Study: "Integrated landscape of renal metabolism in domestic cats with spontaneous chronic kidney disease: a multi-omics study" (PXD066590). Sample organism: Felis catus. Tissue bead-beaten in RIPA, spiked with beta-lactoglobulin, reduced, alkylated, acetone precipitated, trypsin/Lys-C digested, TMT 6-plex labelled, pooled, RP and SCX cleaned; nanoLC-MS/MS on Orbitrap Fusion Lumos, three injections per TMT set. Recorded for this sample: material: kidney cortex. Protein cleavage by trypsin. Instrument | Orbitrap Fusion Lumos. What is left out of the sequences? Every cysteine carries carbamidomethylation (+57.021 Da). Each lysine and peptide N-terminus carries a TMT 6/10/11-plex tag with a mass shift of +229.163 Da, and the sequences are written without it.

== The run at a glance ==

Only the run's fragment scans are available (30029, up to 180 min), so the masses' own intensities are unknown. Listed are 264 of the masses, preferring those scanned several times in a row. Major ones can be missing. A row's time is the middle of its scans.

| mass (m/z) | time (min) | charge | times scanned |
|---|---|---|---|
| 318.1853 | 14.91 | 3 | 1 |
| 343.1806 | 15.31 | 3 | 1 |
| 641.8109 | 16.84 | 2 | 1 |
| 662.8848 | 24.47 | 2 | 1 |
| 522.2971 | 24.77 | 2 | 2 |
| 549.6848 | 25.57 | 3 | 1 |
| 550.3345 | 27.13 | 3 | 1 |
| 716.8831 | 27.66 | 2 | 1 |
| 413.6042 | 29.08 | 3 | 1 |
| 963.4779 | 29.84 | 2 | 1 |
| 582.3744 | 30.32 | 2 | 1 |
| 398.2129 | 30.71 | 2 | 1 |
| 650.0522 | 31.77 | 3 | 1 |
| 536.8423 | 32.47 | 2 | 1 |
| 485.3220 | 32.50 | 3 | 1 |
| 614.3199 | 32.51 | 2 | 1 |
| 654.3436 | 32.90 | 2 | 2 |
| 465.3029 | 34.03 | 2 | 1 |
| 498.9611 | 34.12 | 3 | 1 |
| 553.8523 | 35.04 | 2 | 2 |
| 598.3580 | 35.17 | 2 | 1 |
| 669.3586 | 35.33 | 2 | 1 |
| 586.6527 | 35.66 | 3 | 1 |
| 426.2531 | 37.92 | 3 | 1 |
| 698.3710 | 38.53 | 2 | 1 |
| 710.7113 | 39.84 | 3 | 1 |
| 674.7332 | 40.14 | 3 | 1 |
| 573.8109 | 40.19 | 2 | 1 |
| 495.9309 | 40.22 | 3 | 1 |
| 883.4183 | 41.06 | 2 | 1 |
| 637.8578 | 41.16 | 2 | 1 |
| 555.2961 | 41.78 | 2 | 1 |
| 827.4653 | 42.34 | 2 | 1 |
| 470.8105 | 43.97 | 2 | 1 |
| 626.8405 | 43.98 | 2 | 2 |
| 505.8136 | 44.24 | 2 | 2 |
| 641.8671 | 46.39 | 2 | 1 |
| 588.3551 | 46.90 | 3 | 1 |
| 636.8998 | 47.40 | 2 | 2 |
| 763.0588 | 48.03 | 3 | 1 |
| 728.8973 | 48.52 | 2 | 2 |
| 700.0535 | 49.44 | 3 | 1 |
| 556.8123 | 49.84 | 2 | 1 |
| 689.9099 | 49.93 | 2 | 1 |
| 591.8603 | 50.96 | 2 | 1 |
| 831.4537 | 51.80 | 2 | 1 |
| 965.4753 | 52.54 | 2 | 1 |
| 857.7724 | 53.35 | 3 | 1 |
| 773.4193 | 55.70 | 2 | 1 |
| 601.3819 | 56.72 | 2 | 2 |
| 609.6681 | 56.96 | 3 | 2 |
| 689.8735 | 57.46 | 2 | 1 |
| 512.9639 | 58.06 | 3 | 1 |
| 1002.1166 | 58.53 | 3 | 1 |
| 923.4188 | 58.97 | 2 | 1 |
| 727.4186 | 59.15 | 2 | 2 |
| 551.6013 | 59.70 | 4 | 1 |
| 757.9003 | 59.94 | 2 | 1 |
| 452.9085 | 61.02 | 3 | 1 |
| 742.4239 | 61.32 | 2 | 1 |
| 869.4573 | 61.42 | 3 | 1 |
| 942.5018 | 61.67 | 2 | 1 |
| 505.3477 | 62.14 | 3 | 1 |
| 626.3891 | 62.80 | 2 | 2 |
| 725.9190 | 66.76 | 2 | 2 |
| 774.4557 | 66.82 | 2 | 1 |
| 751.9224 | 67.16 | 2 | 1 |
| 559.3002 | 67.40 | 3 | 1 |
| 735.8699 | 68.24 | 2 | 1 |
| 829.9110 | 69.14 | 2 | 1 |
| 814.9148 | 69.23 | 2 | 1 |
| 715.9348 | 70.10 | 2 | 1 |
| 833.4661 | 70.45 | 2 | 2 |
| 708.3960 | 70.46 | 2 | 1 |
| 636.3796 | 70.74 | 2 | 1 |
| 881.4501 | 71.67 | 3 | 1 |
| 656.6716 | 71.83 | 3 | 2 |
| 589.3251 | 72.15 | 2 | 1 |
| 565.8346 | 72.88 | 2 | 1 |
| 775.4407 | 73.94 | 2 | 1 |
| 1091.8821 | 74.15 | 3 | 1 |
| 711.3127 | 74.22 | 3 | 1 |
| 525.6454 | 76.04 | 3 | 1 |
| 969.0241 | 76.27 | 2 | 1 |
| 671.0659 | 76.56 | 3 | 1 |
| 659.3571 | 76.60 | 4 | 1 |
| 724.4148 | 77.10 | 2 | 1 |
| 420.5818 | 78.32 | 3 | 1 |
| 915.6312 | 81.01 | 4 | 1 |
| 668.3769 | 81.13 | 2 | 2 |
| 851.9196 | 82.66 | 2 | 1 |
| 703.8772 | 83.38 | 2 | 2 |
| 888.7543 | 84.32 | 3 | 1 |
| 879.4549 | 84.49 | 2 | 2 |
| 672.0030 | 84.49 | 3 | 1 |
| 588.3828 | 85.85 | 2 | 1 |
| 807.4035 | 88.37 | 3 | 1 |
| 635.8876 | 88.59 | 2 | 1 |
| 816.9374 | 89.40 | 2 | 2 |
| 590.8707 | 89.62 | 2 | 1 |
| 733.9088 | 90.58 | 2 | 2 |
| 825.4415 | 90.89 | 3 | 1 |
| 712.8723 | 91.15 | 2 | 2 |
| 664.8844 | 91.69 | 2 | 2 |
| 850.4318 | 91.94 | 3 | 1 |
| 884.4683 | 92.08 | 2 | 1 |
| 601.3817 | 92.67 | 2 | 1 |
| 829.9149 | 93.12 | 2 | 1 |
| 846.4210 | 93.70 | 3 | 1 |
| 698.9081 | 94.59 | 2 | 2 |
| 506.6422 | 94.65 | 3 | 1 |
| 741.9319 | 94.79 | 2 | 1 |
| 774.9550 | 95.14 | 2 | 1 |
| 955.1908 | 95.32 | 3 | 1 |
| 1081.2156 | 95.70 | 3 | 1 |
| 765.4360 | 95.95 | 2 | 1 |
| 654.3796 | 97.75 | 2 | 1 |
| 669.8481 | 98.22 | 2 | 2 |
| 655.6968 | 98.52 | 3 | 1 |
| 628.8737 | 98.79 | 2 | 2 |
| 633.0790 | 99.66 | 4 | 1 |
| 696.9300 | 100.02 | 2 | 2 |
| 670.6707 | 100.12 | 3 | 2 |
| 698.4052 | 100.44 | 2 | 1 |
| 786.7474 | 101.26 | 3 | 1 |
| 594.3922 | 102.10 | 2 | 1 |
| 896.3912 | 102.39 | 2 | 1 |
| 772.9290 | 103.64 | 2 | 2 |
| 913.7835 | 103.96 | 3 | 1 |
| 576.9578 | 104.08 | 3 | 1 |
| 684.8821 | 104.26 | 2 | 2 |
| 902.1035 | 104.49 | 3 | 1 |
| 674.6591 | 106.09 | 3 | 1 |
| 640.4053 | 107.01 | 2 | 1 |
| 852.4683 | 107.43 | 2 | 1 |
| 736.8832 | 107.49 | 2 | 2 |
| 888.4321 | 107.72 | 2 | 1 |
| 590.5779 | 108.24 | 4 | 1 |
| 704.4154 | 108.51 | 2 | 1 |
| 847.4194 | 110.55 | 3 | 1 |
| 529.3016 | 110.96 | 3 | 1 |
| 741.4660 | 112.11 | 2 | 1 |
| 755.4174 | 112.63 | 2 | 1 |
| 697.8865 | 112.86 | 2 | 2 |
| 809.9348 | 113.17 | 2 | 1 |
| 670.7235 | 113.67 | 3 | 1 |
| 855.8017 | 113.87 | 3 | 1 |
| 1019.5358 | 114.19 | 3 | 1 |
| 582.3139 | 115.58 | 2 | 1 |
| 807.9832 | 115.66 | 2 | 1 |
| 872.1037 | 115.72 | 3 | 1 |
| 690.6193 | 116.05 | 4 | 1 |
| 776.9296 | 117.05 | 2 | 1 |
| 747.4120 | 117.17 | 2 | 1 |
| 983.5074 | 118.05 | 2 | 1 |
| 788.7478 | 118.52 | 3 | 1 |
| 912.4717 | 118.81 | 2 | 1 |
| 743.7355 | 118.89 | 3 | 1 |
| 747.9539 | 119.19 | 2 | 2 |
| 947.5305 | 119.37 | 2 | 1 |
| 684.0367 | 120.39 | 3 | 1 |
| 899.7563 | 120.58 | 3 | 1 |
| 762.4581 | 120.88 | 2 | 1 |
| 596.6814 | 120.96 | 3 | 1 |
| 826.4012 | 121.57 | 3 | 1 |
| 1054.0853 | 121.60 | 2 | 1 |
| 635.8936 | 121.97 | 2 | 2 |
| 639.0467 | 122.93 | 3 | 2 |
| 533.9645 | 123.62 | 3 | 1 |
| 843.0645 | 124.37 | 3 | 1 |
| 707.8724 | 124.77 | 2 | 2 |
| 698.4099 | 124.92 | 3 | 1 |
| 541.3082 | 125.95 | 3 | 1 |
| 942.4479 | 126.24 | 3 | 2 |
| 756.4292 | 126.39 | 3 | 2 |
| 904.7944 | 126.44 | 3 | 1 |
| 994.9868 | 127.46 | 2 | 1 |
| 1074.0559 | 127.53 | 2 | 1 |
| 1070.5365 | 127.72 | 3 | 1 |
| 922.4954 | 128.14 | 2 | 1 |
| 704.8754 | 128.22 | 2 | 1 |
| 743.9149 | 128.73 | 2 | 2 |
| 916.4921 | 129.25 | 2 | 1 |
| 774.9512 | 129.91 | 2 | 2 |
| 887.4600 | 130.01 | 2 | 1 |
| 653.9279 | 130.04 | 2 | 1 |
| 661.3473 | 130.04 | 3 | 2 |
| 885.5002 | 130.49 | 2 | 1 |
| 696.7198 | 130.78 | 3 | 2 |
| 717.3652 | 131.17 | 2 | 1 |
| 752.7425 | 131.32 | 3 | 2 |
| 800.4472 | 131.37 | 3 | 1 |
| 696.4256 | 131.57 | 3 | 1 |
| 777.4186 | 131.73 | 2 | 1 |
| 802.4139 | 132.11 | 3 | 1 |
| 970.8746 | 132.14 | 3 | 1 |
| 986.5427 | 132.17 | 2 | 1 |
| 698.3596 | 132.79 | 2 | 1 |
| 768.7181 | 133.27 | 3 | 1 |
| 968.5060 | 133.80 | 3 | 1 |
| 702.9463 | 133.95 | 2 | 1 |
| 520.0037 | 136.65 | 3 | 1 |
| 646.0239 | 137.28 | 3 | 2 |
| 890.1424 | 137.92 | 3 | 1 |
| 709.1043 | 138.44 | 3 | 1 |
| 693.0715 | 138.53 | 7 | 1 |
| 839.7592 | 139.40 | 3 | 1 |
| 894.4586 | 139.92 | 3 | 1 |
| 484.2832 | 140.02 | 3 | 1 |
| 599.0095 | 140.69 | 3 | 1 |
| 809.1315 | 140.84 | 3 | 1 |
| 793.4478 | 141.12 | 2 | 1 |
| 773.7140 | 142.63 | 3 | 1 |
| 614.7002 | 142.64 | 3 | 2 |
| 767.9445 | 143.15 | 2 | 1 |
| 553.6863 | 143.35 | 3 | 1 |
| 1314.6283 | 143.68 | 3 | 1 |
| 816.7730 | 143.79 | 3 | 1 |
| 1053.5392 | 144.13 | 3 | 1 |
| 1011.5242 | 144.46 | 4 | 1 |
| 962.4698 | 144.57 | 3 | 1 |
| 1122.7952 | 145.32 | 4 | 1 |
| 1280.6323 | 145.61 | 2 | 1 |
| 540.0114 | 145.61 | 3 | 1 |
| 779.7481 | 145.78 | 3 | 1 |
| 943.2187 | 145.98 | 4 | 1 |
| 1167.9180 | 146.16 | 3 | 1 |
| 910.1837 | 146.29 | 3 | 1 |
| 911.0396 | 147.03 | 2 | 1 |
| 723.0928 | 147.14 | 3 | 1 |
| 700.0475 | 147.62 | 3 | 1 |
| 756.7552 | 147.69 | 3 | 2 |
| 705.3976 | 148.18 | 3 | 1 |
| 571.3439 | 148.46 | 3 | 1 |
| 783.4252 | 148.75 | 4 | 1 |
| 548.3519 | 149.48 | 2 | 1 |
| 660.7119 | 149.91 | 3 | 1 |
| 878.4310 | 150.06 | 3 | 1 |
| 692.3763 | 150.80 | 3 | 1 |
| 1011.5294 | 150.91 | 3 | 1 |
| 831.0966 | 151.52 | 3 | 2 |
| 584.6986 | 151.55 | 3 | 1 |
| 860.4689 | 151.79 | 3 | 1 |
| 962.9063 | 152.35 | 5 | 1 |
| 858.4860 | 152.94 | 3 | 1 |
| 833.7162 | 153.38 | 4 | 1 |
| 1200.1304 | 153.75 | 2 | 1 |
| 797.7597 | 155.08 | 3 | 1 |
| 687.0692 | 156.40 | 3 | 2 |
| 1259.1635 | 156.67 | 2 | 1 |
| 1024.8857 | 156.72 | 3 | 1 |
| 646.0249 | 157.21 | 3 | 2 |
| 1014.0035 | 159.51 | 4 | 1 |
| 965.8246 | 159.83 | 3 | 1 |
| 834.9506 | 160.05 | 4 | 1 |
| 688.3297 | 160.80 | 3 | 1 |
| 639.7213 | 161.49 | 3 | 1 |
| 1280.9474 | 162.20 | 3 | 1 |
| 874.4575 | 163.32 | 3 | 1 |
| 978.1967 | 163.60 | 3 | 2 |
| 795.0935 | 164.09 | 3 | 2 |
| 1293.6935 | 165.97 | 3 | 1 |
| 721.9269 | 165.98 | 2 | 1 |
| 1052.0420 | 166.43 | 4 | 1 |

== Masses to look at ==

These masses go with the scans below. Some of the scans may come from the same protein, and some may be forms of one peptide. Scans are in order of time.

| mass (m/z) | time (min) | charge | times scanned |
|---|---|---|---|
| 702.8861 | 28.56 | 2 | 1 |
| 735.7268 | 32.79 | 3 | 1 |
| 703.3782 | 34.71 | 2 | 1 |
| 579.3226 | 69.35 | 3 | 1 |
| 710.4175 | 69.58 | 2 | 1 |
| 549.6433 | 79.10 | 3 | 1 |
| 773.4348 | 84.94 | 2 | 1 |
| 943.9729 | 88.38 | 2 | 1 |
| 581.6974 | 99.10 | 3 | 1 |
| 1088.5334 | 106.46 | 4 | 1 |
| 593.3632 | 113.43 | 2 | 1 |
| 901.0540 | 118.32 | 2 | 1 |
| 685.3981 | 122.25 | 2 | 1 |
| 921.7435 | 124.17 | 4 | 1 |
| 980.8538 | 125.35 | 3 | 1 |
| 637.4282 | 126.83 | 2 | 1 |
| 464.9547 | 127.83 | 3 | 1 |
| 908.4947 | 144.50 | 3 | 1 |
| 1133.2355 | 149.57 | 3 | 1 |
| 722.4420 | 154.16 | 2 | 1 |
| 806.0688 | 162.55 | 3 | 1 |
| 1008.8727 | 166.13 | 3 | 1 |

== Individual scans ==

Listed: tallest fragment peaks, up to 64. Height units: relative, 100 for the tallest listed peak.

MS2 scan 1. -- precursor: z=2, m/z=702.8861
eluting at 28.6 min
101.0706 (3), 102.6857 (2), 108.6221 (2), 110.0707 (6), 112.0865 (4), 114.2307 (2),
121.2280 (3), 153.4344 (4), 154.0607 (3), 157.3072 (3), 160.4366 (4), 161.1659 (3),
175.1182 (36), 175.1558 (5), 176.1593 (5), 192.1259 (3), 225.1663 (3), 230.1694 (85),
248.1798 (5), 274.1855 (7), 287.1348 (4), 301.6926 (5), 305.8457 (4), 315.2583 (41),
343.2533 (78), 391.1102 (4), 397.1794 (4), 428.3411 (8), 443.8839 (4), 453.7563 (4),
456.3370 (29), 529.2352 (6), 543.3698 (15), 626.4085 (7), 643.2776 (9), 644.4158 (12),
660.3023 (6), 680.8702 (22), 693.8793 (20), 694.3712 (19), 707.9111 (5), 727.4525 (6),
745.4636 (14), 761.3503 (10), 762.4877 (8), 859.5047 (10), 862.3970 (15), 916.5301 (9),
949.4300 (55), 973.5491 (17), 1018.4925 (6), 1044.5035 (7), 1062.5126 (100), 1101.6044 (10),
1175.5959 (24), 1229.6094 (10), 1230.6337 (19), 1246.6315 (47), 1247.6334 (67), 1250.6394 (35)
Peak assignments: 175.1182 = y1 +R, 660.3023 = y6, 761.3503 = y7 +T, 862.3970 = y8 +T, 949.4300 = y9 +S, 1062.5126 = y10 +I, 343.2533 = b1 +I, 456.3370 = b2 +I, 543.3698 = b3 +S, 644.4158 = b4 +T, 745.4636 = b5 +T, 859.5047 = b6 +N, 916.5301 = b7 +G, 973.5491 = b8 +G, 1101.6044 = b9 +Q, 287.1348 = y2-NH3, 529.2352 = y5-NH3, 643.2776 = y6-NH3, 1044.5035 = y10-H2O, 626.4085 = b4-H2O, 727.4525 = b5-H2O, 315.2583 = a1, 428.3411 = a2, 693.8793 = precursor-H2O 2+, 694.3712 = precursor-NH3 2+, 101.0706 = immonium Q, 112.0865 = immonium R-NH3, 230.1694 = whole tag
Rank 1: IISTTNGGQER
Probability: 0.99

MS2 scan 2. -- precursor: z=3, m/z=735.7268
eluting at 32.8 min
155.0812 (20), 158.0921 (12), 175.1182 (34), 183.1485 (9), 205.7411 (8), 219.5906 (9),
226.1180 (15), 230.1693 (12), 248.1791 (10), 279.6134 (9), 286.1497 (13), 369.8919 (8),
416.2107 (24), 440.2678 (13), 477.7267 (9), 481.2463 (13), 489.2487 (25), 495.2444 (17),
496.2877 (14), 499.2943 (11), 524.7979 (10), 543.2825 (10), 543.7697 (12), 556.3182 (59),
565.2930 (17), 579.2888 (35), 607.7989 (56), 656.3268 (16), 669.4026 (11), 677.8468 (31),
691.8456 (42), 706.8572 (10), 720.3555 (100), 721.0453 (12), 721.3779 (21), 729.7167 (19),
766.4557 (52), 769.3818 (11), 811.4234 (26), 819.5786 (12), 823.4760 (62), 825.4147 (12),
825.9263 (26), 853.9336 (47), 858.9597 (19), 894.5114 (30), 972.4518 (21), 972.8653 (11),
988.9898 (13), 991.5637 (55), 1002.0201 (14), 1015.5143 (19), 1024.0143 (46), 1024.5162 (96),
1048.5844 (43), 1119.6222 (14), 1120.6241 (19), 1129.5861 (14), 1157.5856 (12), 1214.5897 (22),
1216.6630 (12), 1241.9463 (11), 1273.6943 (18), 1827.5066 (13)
Peak assignments: 175.1182 = y1 +R, 499.2943 = y5, 556.3182 = y6 +G, 669.4026 = y7 +I, 766.4557 = y8 +P, 823.4760 = y9 +G, 894.5114 = y10 +A, 991.5637 = y11 +P, 496.2877 = y11 2+, 1048.5844 = y12 +G, 524.7979 = y12 2+, 1119.6222 = y13 +A, 1273.6943 = y15 +GP, 858.9597 = y19 2+, 489.2487 = b3 +SGD, 416.2107 = b6 2+ +RGE, 495.2444 = b8 2+ +TG, 543.7697 = b9 2+ +P, 579.2888 = b10 2+ +A, 1214.5897 = b11 +G, 607.7989 = b11 2+, 656.3268 = b12 2+ +P, 691.8456 = b13 2+ +A, 720.3555 = b14 2+ +G, 825.4147 = b16 2+ +PI, 853.9336 = b17 2+ +G, 158.0921 = y1-NH3, 286.1497 = y3-NH3, 972.4518 = b8-NH3, 729.7167 = precursor-H2O 3+, 155.0812 = internal GP, 226.1180 = internal GPA, 230.1693 = whole tag, 1120.6241 = y13 M+1
Rank 1: SGDRGETGPAGPAGPIGPVGAR
Probability: 0.99

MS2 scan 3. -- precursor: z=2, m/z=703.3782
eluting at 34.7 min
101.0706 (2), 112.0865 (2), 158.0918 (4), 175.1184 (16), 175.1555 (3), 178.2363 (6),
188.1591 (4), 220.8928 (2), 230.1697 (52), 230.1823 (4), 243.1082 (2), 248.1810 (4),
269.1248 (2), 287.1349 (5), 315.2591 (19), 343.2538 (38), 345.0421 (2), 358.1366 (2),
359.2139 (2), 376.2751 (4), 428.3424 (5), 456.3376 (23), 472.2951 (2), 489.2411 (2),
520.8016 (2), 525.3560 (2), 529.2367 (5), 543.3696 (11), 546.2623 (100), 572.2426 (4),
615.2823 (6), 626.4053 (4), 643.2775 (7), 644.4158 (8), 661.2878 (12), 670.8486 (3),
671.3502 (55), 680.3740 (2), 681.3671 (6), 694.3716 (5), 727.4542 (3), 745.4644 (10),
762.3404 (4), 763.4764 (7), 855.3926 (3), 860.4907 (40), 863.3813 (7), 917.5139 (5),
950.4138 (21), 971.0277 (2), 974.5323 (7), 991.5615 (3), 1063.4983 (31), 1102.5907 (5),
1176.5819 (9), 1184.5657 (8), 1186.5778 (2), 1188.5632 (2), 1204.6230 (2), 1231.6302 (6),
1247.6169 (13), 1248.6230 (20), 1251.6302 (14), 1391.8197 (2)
Compared with scan 1, the neutral mass is about 0.98 Da heavier. Shared peaks include scan 1's b1, b2, b3, b4, b5 and y1. Moved by the same mass: that scan's b6 to 860.4907, b7 to 917.5139, b8 to 974.5323, b9 to 1102.5907, y6 to 661.2878.
Peak assignments: 175.1184 = y1 +R, 489.2411 = y4 +GQE, 546.2623 = y5 +G, 661.2878 = y6 +N[Deamidated], 762.3404 = y7 +T, 863.3813 = y8 +T, 950.4138 = y9 +S, 1063.4983 = y10 +I, 343.2538 = b1 +I, 456.3376 = b2 +I, 543.3696 = b3 +S, 644.4158 = b4 +T, 745.4644 = b5 +T, 860.4907 = b6 +N[Deamidated], 917.5139 = b7 +G, 974.5323 = b8 +G, 1102.5907 = b9 +Q, 1231.6302 = b10 +E, 158.0918 = y1-NH3, 287.1349 = y2-NH3, 529.2367 = y5-NH3, 643.2775 = y6-H2O, 525.3560 = b3-H2O, 626.4053 = b4-H2O, 727.4542 = b5-H2O, 315.2591 = a1, 428.3424 = a2, 694.3716 = precursor-H2O 2+, 243.1082 = internal GGQ, 358.1366 = internal N[Deamidated]GGQ, 101.0706 = immonium Q, 112.0865 = immonium R-NH3, 230.1697 = whole tag
Rank 1: IISTTN[Deamidated]GGQER
Probability: 0.99

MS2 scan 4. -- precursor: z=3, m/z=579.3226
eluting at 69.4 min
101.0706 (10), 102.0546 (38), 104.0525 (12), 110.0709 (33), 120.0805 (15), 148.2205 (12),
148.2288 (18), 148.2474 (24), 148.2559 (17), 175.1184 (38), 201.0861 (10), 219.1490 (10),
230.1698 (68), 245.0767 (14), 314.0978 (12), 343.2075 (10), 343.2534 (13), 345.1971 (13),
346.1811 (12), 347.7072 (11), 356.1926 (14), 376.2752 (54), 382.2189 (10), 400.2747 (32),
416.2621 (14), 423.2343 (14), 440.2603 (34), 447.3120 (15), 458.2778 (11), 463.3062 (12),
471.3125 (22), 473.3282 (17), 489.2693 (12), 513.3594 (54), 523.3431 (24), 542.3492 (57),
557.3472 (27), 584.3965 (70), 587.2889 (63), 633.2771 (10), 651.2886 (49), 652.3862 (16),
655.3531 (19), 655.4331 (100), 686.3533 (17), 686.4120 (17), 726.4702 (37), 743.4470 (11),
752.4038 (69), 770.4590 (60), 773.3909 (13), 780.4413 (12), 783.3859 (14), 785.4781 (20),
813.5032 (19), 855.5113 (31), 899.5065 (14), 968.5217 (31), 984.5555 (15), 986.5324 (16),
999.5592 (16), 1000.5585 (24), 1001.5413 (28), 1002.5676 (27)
Peak assignments: 175.1184 = y1 +R, 343.2075 = y3 +PA, 440.2603 = y4 +P, 655.3531 = y6 +SQ, 752.4038 = y7 +P, 343.2534 = b1 +L, 471.3125 = b2 +Q, 542.3492 = b3 +A, 655.4331 = b4 +L, 726.4702 = b5 +A, 855.5113 = b6 +E, 984.5555 = b7 +E, 423.2343 = y4-NH3, 101.0706 = immonium Q, 102.0546 = immonium E, 230.1698 = whole tag
Rank 1: LQALAEEPSQPPAR
Probability: 0.99
Probable co-eluting peptide: GILAADESVGTM[Oxidation]GNR [z=3] - 346.1811 = y3, 400.2747 = b2, 513.3594 = b3, 584.3965 = b4, 651.2886 = y6, 770.4590 = b6, 899.5065 = b7, 986.5324 = b8

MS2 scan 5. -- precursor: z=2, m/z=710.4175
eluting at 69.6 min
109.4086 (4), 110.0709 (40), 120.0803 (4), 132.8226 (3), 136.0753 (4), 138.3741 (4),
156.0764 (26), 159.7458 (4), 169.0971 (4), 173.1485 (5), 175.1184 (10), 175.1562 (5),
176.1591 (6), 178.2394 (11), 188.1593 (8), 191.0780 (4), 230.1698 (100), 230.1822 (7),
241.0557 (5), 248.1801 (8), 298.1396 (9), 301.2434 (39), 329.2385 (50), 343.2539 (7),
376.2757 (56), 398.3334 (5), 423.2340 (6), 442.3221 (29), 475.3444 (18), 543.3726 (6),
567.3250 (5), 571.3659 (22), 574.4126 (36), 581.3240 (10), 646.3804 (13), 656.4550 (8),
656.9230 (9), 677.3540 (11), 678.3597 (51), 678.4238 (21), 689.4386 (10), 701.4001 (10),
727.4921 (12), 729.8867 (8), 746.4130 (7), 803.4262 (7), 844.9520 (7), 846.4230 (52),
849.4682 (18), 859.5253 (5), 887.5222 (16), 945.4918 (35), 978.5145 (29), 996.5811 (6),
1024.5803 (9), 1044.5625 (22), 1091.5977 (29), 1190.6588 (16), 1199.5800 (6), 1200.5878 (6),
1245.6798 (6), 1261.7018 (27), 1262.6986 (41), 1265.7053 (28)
Peak assignments: 376.2757 = y1 +K, 475.3444 = y2 +V, 574.4126 = y3 +V, 689.4386 = y4 +D, 849.4682 = y5 +C, 978.5145 = y6 +E, 1091.5977 = y7 +I, 329.2385 = b1 +V, 442.3221 = b2 +I, 571.3659 = b3 +E, 846.4230 = b5 +CD, 945.4918 = b6 +V, 1044.5625 = b7 +V, 301.2434 = a1, 543.3726 = a3, 230.1698 = whole tag
Rank 1: VIECDVVK
Probability: 0.99

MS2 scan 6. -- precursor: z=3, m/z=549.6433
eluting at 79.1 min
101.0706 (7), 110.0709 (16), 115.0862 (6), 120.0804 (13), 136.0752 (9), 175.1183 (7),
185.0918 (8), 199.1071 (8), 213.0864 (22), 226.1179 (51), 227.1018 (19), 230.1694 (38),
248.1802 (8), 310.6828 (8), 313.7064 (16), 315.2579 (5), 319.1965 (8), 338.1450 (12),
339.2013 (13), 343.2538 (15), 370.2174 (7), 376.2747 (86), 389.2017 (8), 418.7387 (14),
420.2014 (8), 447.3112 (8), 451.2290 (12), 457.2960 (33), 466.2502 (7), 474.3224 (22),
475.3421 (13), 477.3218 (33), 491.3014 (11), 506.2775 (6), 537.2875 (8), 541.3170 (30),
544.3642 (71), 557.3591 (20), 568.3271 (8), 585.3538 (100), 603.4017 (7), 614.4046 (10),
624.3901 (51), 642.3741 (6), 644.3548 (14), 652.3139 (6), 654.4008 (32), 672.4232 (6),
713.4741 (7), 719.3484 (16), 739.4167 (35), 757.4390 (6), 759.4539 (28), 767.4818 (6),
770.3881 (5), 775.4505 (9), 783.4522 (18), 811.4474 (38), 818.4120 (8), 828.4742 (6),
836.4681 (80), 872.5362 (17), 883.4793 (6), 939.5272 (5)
Peak assignments: 376.2747 = y1 +K, 477.3218 = y2 +T, 624.3901 = y3 +F, 739.4167 = y4 +D, 836.4681 = y5 +P, 418.7387 = y5 2+, 343.2538 = b1 +L, 457.2960 = b2 +N, 585.3538 = b3 +Q, 811.4474 = b5 +PE, 568.3271 = b3-NH3, 315.2579 = a1, 557.3591 = a3, 783.4522 = a5, 185.0918 = internal PD-CO, 199.1071 = internal PE-CO, 213.0864 = internal PD, 226.1179 = internal QP, 227.1018 = internal PE, 101.0706 = immonium Q, 120.0804 = immonium F, 230.1694 = whole tag
Rank 1: LNQPEPDFTK
Probability: 0.99

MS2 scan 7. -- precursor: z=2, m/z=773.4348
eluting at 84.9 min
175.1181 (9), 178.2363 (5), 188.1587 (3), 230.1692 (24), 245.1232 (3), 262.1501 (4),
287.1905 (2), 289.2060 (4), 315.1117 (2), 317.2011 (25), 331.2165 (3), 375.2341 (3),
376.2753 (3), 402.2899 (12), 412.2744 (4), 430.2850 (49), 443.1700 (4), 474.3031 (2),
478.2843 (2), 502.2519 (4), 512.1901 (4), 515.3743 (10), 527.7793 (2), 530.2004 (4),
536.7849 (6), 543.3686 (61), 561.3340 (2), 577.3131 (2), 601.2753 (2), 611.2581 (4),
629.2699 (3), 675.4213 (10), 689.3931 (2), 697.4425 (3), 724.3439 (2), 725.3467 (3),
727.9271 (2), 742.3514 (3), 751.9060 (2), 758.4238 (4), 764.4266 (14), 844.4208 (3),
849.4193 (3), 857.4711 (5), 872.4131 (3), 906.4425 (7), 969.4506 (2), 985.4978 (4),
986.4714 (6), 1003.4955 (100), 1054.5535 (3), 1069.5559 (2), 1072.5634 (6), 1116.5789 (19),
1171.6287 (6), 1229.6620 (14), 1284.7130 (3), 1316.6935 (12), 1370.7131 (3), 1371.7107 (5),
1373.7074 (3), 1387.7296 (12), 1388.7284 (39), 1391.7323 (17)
Peak assignments: 175.1181 = y1 +R, 262.1501 = y2 +S, 375.2341 = y3 +I, 474.3031 = y4 +V, 561.3340 = y5 +S, 689.3931 = y6 +Q, 849.4193 = y7 +C, 906.4425 = y8 +G, 1003.4955 = y9 +P, 502.2519 = y9 2+, 1116.5789 = y10 +L, 1229.6620 = y11 +L, 317.2011 = b1 +S, 430.2850 = b2 +L, 543.3686 = b3 +L, 697.4425 = b5 +PG, 857.4711 = b6 +C, 1072.5634 = b8 +QS, 1171.6287 = b9 +V, 1284.7130 = b10 +I, 245.1232 = y2-NH3, 986.4714 = y9-NH3, 412.2744 = b2-H2O, 1054.5535 = b8-H2O, 289.2060 = a1, 402.2899 = a2, 515.3743 = a3, 764.4266 = precursor-H2O 2+, 315.1117 = internal PGC, 443.1700 = internal PGCQ, 530.2004 = internal PGCQS, 629.2699 = internal PGCQSV, 230.1692 = whole tag
Rank 1: SLLPGCQSVISR
Probability: 0.99
Probable co-eluting peptide: TFCSFPTTK [z=2] - 376.2753 = y1, 478.2843 = b2, 675.4213 = y4, 725.3467 = b4, 872.4131 = b5, 1069.5559 = y7

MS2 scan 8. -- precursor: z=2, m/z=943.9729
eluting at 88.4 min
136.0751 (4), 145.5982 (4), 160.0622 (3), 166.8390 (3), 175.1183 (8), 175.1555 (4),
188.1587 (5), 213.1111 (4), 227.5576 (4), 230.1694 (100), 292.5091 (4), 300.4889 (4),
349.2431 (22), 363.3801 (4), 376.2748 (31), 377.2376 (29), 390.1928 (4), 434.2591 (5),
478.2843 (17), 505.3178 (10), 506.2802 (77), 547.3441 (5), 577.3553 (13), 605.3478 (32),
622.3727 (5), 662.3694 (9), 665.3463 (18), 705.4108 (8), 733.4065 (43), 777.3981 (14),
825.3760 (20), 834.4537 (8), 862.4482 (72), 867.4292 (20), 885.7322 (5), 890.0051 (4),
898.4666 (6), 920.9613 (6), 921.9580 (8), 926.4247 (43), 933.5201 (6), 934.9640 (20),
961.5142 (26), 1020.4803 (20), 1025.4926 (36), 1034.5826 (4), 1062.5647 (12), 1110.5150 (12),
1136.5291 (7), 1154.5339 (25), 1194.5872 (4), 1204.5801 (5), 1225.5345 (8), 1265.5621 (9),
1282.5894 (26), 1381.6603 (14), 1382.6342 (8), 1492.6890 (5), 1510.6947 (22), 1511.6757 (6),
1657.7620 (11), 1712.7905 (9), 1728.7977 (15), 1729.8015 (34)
Peak assignments: 376.2748 = y1 +K, 505.3178 = y2 +E, 665.3463 = y3 +C, 825.3760 = y4 +C, 926.4247 = y5 +T, 1025.4926 = y6 +V, 1154.5339 = y7 +E, 1282.5894 = y8 +Q, 1381.6603 = y9 +V, 1510.6947 = y10 +E, 377.2376 = b1 +F, 506.2802 = b2 +E, 605.3478 = b3 +V, 733.4065 = b4 +Q, 862.4482 = b5 +E, 961.5142 = b6 +V, 1062.5647 = b7 +T, 1382.6342 = b9 +CC, 1511.6757 = b10 +E, 1136.5291 = y7-H2O, 1265.5621 = y8-NH3, 1492.6890 = y10-H2O, 1204.5801 = b8-H2O, 349.2431 = a1, 478.2843 = a2, 577.3553 = a3, 705.4108 = a4, 834.4537 = a5, 933.5201 = a6, 934.9640 = precursor-H2O 2+, 230.1694 = whole tag
Rank 1: FEVQEVTCCEK
Probability: 0.99

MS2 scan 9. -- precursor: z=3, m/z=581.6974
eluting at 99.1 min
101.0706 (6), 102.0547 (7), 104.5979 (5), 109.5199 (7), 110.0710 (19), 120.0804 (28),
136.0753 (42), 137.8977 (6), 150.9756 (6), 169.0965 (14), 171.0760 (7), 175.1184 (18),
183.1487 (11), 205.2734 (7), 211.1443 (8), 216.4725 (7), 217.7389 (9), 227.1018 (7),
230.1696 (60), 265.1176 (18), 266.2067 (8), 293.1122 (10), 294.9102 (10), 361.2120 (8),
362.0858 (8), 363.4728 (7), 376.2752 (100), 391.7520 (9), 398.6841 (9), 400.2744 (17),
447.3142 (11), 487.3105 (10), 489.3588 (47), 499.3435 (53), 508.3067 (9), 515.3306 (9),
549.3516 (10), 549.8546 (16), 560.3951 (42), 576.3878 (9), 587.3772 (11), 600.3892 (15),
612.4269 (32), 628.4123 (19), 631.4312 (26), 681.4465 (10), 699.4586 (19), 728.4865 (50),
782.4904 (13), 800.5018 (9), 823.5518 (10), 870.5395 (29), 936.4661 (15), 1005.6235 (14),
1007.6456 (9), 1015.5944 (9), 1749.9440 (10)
Peak assignments: 376.2752 = y1 +K, 489.3588 = y2 +L, 560.3951 = y3 +A, 631.4312 = y4 +A, 728.4865 = y5 +P, 400.2744 = b2 +AV, 499.3435 = b3 +V, 612.4269 = b4 +L, 699.4586 = b5 +S, 800.5018 = b6 +T, 1015.5944 = b8 +QS, 681.4465 = b5-H2O, 782.4904 = b6-H2O, 169.0965 = internal PA, 101.0706 = immonium Q, 230.1696 = whole tag
Rank 1: AVVLSTQSPAALK
Probability: 0.99

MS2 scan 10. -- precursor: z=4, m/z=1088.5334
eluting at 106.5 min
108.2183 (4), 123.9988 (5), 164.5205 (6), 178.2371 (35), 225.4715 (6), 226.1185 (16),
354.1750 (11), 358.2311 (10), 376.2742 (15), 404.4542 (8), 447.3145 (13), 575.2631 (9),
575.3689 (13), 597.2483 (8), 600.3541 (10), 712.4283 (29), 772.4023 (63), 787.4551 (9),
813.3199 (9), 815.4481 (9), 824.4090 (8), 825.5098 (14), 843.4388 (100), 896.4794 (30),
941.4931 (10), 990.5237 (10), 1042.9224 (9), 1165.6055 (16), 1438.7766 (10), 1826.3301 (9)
Peak assignments: no assignments
Rank 1: unassigned

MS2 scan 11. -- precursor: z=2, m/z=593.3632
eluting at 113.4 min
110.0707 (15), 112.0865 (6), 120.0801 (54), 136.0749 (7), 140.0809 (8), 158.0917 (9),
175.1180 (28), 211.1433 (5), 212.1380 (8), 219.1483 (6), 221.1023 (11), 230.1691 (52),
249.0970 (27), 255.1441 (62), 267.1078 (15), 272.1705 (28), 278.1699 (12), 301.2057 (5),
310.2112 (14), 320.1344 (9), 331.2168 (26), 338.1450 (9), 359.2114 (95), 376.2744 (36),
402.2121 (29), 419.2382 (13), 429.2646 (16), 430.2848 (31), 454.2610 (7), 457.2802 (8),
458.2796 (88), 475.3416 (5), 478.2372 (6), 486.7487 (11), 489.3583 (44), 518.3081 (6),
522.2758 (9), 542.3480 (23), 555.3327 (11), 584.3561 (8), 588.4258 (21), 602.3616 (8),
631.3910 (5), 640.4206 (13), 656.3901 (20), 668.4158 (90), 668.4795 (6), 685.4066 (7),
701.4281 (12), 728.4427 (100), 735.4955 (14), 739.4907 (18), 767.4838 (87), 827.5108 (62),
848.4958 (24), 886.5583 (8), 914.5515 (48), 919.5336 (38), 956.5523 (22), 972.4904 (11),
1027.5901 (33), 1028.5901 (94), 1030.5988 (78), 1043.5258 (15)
Peak assignments: 175.1180 = y1 +R, 272.1705 = y2 +P, 419.2382 = y3 +F, 518.3081 = y4 +V, 631.3910 = y5 +L, 728.4427 = y6 +P, 827.5108 = y7 +V, 359.2114 = b1 +E, 458.2796 = b2 +V, 555.3327 = b3 +P, 668.4158 = b4 +L, 767.4838 = b5 +V, 914.5515 = b6 +F, 158.0917 = y1-NH3, 255.1441 = y2-NH3, 402.2121 = y3-NH3, 331.2168 = a1, 430.2848 = a2, 640.4206 = a4, 739.4907 = a5, 886.5583 = a6, 584.3561 = precursor-H2O 2+, 211.1433 = internal PL, 310.2112 = internal VPL, 457.2802 = internal PLVF, 112.0865 = immonium R-NH3, 120.0801 = immonium F, 230.1691 = whole tag
Rank 1: EVPLVFPR
Probability: 0.99

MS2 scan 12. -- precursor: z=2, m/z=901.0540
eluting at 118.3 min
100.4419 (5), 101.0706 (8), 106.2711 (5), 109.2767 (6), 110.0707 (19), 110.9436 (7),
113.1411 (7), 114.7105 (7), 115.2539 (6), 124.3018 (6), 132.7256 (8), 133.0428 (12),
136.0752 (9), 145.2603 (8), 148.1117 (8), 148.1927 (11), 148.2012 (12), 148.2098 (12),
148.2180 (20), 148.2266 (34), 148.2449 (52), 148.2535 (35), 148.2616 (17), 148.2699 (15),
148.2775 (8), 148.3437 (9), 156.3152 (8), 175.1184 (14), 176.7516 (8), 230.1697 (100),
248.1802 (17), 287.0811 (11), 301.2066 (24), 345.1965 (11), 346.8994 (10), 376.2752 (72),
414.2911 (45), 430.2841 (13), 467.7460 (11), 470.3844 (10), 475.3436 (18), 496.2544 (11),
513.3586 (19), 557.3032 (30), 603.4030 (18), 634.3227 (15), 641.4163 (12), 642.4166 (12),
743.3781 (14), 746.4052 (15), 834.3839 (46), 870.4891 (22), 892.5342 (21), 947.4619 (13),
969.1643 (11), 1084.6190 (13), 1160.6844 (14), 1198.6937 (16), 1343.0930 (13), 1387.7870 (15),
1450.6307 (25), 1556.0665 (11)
Peak assignments: no assignments
Rank 1: unidentified
Several fragments fit a peptide of similar m/z: ALVQNDTLLQVK [z=2] - 376.2752 = y1, 414.2911 = b2, 475.3436 = y2, 513.3586 = b3, 603.4030 = y3, 641.4163 = b4, 870.4891 = b6, 1084.6190 = b8

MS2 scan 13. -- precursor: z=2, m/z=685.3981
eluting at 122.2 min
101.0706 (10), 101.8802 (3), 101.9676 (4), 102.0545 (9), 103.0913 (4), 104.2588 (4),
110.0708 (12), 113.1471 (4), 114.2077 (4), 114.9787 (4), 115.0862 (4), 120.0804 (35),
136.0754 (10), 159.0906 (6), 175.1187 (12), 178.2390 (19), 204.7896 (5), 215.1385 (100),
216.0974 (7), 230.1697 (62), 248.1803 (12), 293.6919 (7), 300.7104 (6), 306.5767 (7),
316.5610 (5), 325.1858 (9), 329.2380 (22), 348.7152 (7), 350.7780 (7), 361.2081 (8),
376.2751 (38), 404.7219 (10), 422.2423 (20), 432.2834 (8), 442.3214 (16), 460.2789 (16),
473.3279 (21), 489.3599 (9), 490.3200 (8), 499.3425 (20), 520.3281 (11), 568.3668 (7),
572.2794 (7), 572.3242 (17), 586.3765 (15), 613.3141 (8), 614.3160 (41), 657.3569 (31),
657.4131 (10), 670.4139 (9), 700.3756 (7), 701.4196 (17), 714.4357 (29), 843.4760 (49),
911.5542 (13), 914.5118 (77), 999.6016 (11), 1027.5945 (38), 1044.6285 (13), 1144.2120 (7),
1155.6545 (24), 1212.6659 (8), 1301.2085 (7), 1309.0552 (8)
Peak assignments: 215.1385 = y2 +PV, 329.2380 = b1 +V, 442.3214 = b2 +L, 499.3425 = b3 +G, 586.3765 = b4 +S, 714.4357 = b5 +Q, 843.4760 = b6 +E, 914.5118 = b7 +A, 1027.5945 = b8 +L, 1155.6545 = b9 +Q, 325.1858 = y3-H2O, 568.3668 = b4-H2O, 999.6016 = a8, 101.0706 = immonium Q, 102.0545 = immonium E, 230.1697 = whole tag
Rank 1: VLGSQEALQPV
Probability: 0.99

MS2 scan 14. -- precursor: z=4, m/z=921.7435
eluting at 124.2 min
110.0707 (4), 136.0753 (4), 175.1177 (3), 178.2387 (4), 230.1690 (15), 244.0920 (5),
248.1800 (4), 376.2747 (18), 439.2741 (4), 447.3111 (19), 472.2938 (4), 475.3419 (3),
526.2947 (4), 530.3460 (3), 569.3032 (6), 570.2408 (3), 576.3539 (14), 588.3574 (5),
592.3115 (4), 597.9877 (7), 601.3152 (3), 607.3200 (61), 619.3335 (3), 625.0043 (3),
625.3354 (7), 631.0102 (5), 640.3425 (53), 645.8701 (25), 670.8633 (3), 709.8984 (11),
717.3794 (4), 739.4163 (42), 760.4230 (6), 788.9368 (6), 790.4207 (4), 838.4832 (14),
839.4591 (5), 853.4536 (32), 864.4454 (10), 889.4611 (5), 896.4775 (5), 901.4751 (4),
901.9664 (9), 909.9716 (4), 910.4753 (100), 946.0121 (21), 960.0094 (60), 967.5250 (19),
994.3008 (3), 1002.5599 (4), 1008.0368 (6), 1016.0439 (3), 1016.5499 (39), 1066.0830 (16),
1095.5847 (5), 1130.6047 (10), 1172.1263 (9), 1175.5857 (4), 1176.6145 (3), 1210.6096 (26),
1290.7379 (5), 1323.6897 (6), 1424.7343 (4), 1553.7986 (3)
Peak assignments: 376.2747 = y1 +K, 447.3111 = y2 +A, 576.3539 = y3 +E, 739.4163 = y4 +Y, 838.4832 = y5 +V, 967.5250 = y6 +E, 1095.5847 = y7 +Q, 1210.6096 = y8 +N[Deamidated], 1323.6897 = y9 +L, 1424.7343 = y10 +T, 472.2938 = b2 +LE, 588.3574 = b8 2+, 1290.7379 = b9 +D, 645.8701 = b9 2+, 709.8984 = b10 2+ +Q, 760.4230 = b11 2+ +T, 788.9368 = b12 2+ +G, 526.2947 = b12 3+, 853.4536 = b13 2+ +E, 569.3032 = b13 3+, 910.4753 = b14 2+ +N, 607.3200 = b14 3+, 960.0094 = b15 2+ +V, 640.3425 = b15 3+, 1016.5499 = b16 2+ +L, 1066.0830 = b17 2+ +V, 1130.6047 = b18 2+ +E, 901.4751 = b14-H2O 2+, 901.9664 = b14-NH3 2+, 1008.0368 = b16-NH3 2+, 1172.1263 = b19-H2O 2+, 244.0920 = internal DQ, 110.0707 = immonium H, 136.0753 = immonium Y, 230.1690 = whole tag
Rank 1: LERPVTHIDQTGENVLVETLN[Deamidated]QEVYEAK
Probability: 0.98

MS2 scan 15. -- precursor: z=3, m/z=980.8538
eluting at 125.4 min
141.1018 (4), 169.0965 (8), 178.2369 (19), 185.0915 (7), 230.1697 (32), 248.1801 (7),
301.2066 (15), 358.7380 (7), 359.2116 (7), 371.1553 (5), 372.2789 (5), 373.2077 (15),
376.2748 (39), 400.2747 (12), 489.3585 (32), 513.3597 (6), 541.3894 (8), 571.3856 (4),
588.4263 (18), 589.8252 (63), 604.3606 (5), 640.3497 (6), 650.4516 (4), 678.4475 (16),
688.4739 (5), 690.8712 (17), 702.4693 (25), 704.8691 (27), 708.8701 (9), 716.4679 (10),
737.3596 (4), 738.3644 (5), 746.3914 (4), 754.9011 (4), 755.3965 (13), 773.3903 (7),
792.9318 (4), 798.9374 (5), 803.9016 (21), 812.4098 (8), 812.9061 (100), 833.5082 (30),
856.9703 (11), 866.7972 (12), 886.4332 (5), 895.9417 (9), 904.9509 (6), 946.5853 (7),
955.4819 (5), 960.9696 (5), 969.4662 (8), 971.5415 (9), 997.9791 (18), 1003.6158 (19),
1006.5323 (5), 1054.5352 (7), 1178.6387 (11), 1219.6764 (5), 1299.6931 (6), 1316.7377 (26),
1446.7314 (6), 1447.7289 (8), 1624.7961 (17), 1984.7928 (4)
Peak assignments: 376.2748 = y1 +K, 489.3585 = y2 +L, 588.4263 = y3 +V, 702.4693 = y4 +N, 833.5082 = y5 +M, 946.5853 = y6 +L, 1003.6158 = y7 +G, 1316.7377 = y10 +PSE, 359.2116 = b1 +E, 716.4679 = b2 +K, 358.7380 = b2 2+, 1178.6387 = b6, 589.8252 = b6 2+, 640.3497 = b7 2+ +T, 704.8691 = b8 2+ +E, 755.3965 = b9 2+ +T, 1624.7961 = b10 +D, 812.9061 = b10 2+, 904.9509 = b12 2+ +PS, 969.4662 = b13 2+ +E, 997.9791 = b14 2+ +G, 746.3914 = b9-H2O 2+, 803.9016 = b10-H2O 2+, 895.9417 = b12-H2O 2+, 688.4739 = a2, 185.0915 = internal PS, 371.1553 = internal PSEG, 230.1697 = whole tag
Rank 1: EKPSYDTETDPSEGLMNVLK
Probability: 0.99

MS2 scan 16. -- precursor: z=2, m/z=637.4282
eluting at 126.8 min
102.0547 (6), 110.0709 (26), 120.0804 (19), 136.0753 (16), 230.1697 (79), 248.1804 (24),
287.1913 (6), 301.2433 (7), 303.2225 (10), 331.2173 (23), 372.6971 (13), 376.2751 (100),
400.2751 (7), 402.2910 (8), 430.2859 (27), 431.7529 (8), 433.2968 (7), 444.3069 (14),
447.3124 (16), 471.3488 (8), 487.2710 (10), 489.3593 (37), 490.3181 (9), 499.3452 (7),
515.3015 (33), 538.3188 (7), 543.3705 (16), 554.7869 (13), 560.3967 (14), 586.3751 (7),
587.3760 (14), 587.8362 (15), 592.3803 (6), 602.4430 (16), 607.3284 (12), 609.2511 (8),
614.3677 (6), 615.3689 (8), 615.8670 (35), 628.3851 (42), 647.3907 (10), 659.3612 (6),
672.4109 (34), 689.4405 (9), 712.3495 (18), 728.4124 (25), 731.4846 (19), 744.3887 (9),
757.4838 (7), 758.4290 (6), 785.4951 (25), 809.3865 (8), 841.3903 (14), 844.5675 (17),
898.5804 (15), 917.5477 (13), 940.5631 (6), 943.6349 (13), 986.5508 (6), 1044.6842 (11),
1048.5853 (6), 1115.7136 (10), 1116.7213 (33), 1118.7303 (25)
Peak assignments: 376.2751 = y1 +K, 489.3593 = y2 +I, 602.4430 = y3 +I, 731.4846 = y4 +E, 943.6349 = y6 +LV, 331.2173 = b1 +T, 543.3705 = b3 +LV, 672.4109 = b4 +E, 785.4951 = b5 +I, 898.5804 = b6 +I, 471.3488 = y2-H2O, 303.2225 = a1, 102.0547 = immonium E, 230.1697 = whole tag
Rank 1: TLVEIIK
Probability: 0.95
Probable co-eluting peptide: AVDIPHMDIEALK [z=3] - 400.2751 = b2, 515.3015 = b3, 560.3967 = y3, 628.3851 = b4, 689.4405 = y4, 917.5477 = y6, 1048.5853 = y7

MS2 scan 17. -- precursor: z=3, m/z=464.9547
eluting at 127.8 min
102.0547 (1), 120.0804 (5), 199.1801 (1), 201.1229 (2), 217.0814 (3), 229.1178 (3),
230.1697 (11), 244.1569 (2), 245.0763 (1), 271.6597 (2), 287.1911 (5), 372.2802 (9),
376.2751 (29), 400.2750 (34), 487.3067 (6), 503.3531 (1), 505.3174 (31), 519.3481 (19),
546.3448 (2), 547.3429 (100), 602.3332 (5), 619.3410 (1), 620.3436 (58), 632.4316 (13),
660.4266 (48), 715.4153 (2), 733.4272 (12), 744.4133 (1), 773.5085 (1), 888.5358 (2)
Peak assignments: 376.2751 = y1 +K, 505.3174 = y2 +E, 620.3436 = y3 +D, 733.4272 = y4 +I, 287.1911 = b1 +G, 400.2750 = b2 +L, 547.3429 = b3 +F, 660.4266 = b4 +I, 773.5085 = b5 +I, 888.5358 = b6 +D, 487.3067 = y2-H2O, 244.1569 = y2-H2O 2+, 602.3332 = y3-H2O, 715.4153 = y4-H2O, 372.2802 = a2, 519.3481 = a3, 632.4316 = a4, 201.1229 = internal ID-CO, 217.0814 = internal DE-CO, 229.1178 = internal ID, 245.0763 = internal DE, 102.0547 = immonium E, 120.0804 = immonium F, 230.1697 = whole tag
Rank 1: GLFIIDEK
Probability: 0.99

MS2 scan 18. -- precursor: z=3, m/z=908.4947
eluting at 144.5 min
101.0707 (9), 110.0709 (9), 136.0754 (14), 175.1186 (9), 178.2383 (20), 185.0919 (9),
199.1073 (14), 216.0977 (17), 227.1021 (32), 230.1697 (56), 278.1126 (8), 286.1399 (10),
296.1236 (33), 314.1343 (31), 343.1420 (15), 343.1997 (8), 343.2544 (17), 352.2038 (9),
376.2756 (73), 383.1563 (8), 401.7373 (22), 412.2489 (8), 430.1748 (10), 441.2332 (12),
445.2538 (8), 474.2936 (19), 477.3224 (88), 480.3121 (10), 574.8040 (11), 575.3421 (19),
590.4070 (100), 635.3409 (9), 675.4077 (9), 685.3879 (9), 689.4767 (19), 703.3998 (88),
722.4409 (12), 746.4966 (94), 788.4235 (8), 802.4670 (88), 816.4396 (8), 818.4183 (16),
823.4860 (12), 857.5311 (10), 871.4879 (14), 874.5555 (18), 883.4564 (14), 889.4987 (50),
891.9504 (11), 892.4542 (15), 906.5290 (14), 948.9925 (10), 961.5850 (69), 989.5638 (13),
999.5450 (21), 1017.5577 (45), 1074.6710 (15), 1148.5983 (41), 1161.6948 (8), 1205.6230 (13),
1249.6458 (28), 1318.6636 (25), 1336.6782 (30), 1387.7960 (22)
Peak assignments: 376.2756 = y1 +K, 477.3224 = y2 +T, 590.4070 = y3 +L, 689.4767 = y4 +V, 746.4966 = y5 +G, 874.5555 = y6 +Q, 961.5850 = y7 +S, 1074.6710 = y8 +L, 1161.6948 = y9 +S, 1387.7960 = y11 +PE, 343.2544 = b1 +I, 474.2936 = b2 +M, 575.3421 = b3 +T, 703.3998 = b4 +Q, 802.4670 = b5 +V, 889.4987 = b6 +S, 1017.5577 = b7 +Q, 1148.5983 = b8 +M, 1249.6458 = b9 +T, 1336.6782 = b10 +S, 857.5311 = y6-NH3, 685.3879 = b4-H2O, 871.4879 = b6-H2O, 999.5450 = b7-H2O, 1318.6636 = b10-H2O, 675.4077 = a4, 989.5638 = a7, 185.0919 = internal SP, 199.1073 = internal PE-CO, 216.0977 = internal SQ, 227.1021 = internal PE, 286.1399 = internal TSP, 296.1236 = internal SPE-H2O, 314.1343 = internal SPE, 101.0707 = immonium Q, 230.1697 = whole tag
Rank 1: IMTQVSQMTSPESLSQGVLTK
Probability: 0.99

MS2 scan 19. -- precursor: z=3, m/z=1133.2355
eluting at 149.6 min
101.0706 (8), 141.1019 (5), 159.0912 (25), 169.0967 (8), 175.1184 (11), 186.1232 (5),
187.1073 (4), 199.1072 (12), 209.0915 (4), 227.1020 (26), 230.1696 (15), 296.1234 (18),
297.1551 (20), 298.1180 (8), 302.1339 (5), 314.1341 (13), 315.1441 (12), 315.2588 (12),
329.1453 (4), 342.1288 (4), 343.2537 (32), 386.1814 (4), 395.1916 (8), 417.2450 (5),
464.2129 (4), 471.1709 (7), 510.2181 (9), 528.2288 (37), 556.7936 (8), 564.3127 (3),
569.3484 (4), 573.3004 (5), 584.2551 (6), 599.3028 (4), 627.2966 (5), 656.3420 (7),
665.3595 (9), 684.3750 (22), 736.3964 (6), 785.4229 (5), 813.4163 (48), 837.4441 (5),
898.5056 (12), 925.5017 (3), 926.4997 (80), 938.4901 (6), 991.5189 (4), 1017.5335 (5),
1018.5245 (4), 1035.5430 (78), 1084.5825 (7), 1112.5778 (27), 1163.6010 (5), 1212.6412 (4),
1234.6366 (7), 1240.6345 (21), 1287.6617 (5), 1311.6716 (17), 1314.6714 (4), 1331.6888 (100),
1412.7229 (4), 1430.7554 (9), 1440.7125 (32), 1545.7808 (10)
Peak assignments: 175.1184 = y1 +R, 417.2450 = y3 +LE, 564.3127 = y4 +F, 665.3595 = y5 +T, 736.3964 = y6 +A, 837.4441 = y7 +T, 938.4901 = y8 +T, 1035.5430 = y9 +P, 1163.6010 = y10 +Q, 1234.6366 = y11 +A, 1331.6888 = y12 +P, 1430.7554 = y13 +V, 1545.7808 = y14 +D, 343.2537 = b1 +I, 569.3484 = b3 +PE, 684.3750 = b4 +D, 813.4163 = b5 +E, 926.4997 = b6 +I, 1112.5778 = b7 +W, 1240.6345 = b8 +Q, 1311.6716 = b9 +A, 1440.7125 = b10 +E, 1017.5335 = y9-H2O, 1018.5245 = y9-NH3, 573.3004 = y10-H2O 2+, 1314.6714 = y12-NH3, 315.2588 = a1, 785.4229 = a5, 898.5056 = a6, 1084.5825 = a7, 1212.6412 = a8, 1412.7229 = a10, 141.1019 = internal PA-CO, 169.0967 = internal PA, 187.1073 = internal SV, 199.1072 = internal PT, 209.0915 = internal PE-H2O, 227.1020 = internal PE, 296.1234 = internal PES-H2O, 297.1551 = internal PAQ, 302.1339 = internal SVD, 314.1341 = internal PES, 315.1441 = internal WQ, 329.1453 = internal QAE, 342.1288 = internal PED, 386.1814 = internal WQA, 471.1709 = internal PEDE, 528.2288 = internal PESVD, 584.2551 = internal PEDEI, 627.2966 = internal PESVDV, 101.0706 = immonium Q, 159.0912 = immonium W, 230.1696 = whole tag
Rank 1: IPEDEIWQAEPESVDVPAQPTTATFLER
Probability: 0.99

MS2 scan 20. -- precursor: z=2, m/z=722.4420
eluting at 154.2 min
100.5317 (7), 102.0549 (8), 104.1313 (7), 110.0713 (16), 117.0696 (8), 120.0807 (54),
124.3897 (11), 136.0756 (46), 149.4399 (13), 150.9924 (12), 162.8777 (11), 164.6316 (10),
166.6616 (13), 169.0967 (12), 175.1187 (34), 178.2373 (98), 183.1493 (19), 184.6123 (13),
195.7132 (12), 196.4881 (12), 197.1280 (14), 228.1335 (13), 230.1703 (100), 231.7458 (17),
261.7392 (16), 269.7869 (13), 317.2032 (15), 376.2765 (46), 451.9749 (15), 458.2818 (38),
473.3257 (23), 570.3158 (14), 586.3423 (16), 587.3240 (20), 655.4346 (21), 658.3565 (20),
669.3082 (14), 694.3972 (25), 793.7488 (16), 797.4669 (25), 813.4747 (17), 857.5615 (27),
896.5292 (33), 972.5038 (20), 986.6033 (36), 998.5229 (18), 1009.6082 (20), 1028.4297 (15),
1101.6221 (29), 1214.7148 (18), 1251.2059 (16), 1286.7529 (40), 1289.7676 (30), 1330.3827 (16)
Peak assignments: 175.1187 = y1 +R, 857.5615 = y7, 986.6033 = y8 +E, 1101.6221 = y9 +D, 458.2818 = b2 +ID, 587.3240 = b3 +E, 797.4669 = b5 +PL, 896.5292 = b6 +V, 1009.6082 = b7 +L, 102.0549 = immonium E, 120.0807 = immonium F, 230.1703 = whole tag
Rank 1: IDEPLVLFLR
Probability: 0.99

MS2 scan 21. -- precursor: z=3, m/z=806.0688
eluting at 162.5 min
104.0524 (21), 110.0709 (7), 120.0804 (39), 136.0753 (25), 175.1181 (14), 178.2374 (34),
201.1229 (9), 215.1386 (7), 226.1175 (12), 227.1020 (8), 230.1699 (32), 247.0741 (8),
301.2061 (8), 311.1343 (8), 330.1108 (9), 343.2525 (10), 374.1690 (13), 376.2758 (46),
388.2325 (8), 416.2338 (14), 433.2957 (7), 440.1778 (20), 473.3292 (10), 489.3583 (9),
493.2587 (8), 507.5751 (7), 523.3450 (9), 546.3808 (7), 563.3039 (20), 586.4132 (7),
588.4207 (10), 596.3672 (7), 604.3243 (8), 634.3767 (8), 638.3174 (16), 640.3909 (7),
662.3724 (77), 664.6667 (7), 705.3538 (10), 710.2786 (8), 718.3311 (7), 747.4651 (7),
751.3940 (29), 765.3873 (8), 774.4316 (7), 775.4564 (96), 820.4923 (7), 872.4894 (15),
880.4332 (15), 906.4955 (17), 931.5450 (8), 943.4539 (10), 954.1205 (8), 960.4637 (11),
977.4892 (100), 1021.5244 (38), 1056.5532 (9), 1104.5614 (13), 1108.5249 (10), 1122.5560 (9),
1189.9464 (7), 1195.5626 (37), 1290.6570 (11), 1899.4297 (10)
Peak assignments: 175.1181 = y1 +R, 604.3243 = y5, 751.3940 = y6 +F, 880.4332 = y7 +E, 977.4892 = y8 +P, 1108.5249 = y9 +M, 1195.5626 = y10 +S, 301.2061 = b1 +A, 416.2338 = b2 +D, 563.3039 = b3 +F, 662.3724 = b4 +V, 775.4564 = b5 +L, 906.4955 = b6 +M, 1021.5244 = b7 +D, 960.4637 = y8-NH3, 1104.5614 = b8-H2O, 1290.6570 = b10-H2O, 634.3767 = a4, 747.4651 = a5, 201.1229 = internal TV, 227.1020 = internal PE, 247.0741 = internal MD, 374.1690 = internal PEF, 104.0524 = immonium M, 120.0804 = immonium F, 230.1699 = whole tag
Rank 1: ADFVLMDTVSMPEFMANLR
Probability: 0.99

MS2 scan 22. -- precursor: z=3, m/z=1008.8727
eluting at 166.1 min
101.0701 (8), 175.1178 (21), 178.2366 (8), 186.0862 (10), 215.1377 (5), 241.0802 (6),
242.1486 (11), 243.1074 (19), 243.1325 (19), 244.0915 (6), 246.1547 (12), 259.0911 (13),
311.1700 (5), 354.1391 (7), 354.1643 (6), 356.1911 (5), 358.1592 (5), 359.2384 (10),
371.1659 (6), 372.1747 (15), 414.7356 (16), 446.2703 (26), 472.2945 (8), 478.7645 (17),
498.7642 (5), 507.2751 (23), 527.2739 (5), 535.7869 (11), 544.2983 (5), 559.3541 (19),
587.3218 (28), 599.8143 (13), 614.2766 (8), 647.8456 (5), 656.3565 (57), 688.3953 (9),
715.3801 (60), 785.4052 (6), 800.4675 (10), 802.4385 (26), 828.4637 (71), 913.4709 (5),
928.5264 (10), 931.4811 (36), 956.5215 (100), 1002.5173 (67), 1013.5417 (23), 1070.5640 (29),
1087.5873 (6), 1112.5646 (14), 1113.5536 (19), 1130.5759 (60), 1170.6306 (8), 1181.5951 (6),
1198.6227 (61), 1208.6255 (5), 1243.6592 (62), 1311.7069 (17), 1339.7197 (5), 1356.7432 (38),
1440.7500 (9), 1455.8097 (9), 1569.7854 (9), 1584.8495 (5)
Peak assignments: 175.1178 = y1 +R, 246.1547 = y2 +A, 359.2384 = y3 +L, 446.2703 = y4 +S, 559.3541 = y5 +L, 688.3953 = y6 +E, 802.4385 = y7 +N, 931.4811 = y8 +E, 1002.5173 = y9 +A, 1130.5759 = y10 +Q, 1243.6592 = y11 +L, 1356.7432 = y12 +I, 1455.8097 = y13 +V, 1584.8495 = y14 +E, 472.2945 = b2 +LE, 587.3218 = b3 +D, 715.3801 = b4 +Q, 828.4637 = b5 +L, 956.5215 = b6 +Q, 1013.5417 = b7 +G, 1070.5640 = b8 +G, 1198.6227 = b9 +Q, 1311.7069 = b10 +L, 1440.7500 = b11 +E, 1569.7854 = b12 +E, 785.4052 = y7-NH3, 913.4709 = y8-H2O, 1112.5646 = y10-H2O, 1113.5536 = y10-NH3, 1339.7197 = y12-NH3, 1181.5951 = b9-NH3, 800.4675 = a5, 928.5264 = a6, 1170.6306 = a9, 186.0862 = internal QG, 215.1377 = internal LE-CO, 241.0802 = internal EE-H2O, 242.1486 = internal QL, 243.1074 = internal QGG, 243.1325 = internal LE, 244.0915 = internal DQ, 259.0911 = internal EE, 354.1643 = internal LEE-H2O, 356.1911 = internal LQGG, 358.1592 = internal EEV, 371.1659 = internal QGGQ, 372.1747 = internal LEE, 101.0701 = immonium Q
Rank 1: LEDQLQGGQLEEVILQAENELSLAR
Probability: 0.99

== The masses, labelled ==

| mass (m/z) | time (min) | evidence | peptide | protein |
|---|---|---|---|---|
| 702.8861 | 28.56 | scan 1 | IISTTNGGQER | MAOB |
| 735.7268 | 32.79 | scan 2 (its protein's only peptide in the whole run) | SGDRGETGPAGPAGPIGPVGAR | COL1A1 (rests on one peptide) |
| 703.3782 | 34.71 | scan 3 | IISTTN[Deamidated]GGQER | MAOB |
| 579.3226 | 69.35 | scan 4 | LQALAEEPSQPPAR | ARHGEF16 |
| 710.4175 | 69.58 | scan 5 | VIECDVVK | RBM14 |
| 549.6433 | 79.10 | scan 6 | LNQPEPDFTK | MYO1E |
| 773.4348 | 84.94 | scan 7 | SLLPGCQSVISR | ETHE1 |
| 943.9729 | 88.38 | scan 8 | FEVQEVTCCEK | UPAR/Ly6 domain-containing protein (A0ABI7VXQ9) |
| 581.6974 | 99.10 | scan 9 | AVVLSTQSPAALK | ARHGEF16 |
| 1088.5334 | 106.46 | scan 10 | unknown | - |
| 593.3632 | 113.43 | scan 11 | EVPLVFPR | ACOT9 |
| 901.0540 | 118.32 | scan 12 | unknown | - |
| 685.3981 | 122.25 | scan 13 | VLGSQEALQPV | MAOB |
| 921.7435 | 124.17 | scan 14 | LERPVTHIDQTGENVLVETLN[Deamidated]QEVYEAK | MAOB |
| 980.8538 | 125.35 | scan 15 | EKPSYDTETDPSEGLMNVLK | CACYBP |
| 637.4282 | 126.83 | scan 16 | TLVEIIK | GBP6 |
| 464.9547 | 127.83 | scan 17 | GLFIIDEK | PRDX1 |
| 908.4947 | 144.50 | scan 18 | IMTQVSQMTSPESLSQGVLTK | UPAR/Ly6 domain-containing protein (A0ABI7VXQ9) |
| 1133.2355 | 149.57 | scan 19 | IPEDEIWQAEPESVDVPAQPTTATFLER | MAOB |
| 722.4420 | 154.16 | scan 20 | IDEPLVLFLR | CTC1 |
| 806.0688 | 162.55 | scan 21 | ADFVLMDTVSMPEFMANLR | MYO1E |
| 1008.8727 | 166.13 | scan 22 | LEDQLQGGQLEEVILQAENELSLAR | NDUFA5 |

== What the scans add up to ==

- Scans 1, 3, 13, 14 and 19: 4 peptides of Amine oxidase (MAOB, A0ABI7VS46). These scans cover residues 200-210, 233-260, 373-383 and 459-486 of its 522 residues.
- Scans 4 and 9: 2 peptides of Rho guanine nucleotide exchange factor 16 (ARHGEF16, A0ABI7YJK4). These scans cover residues 194-206 and 301-314 of its 832 residues.
- Scans 6 and 21: 2 peptides of Unconventional myosin-Id (MYO1E, A0ABI7Y7B4). These scans cover residues 12-30 and 1041-1050 of its 1062 residues.
- Scans 8 and 18: 2 peptides of UPAR/Ly6 domain-containing protein (LOC102899673, A0ABI7VXQ9). These scans cover residues 78-109 of its 142 residues.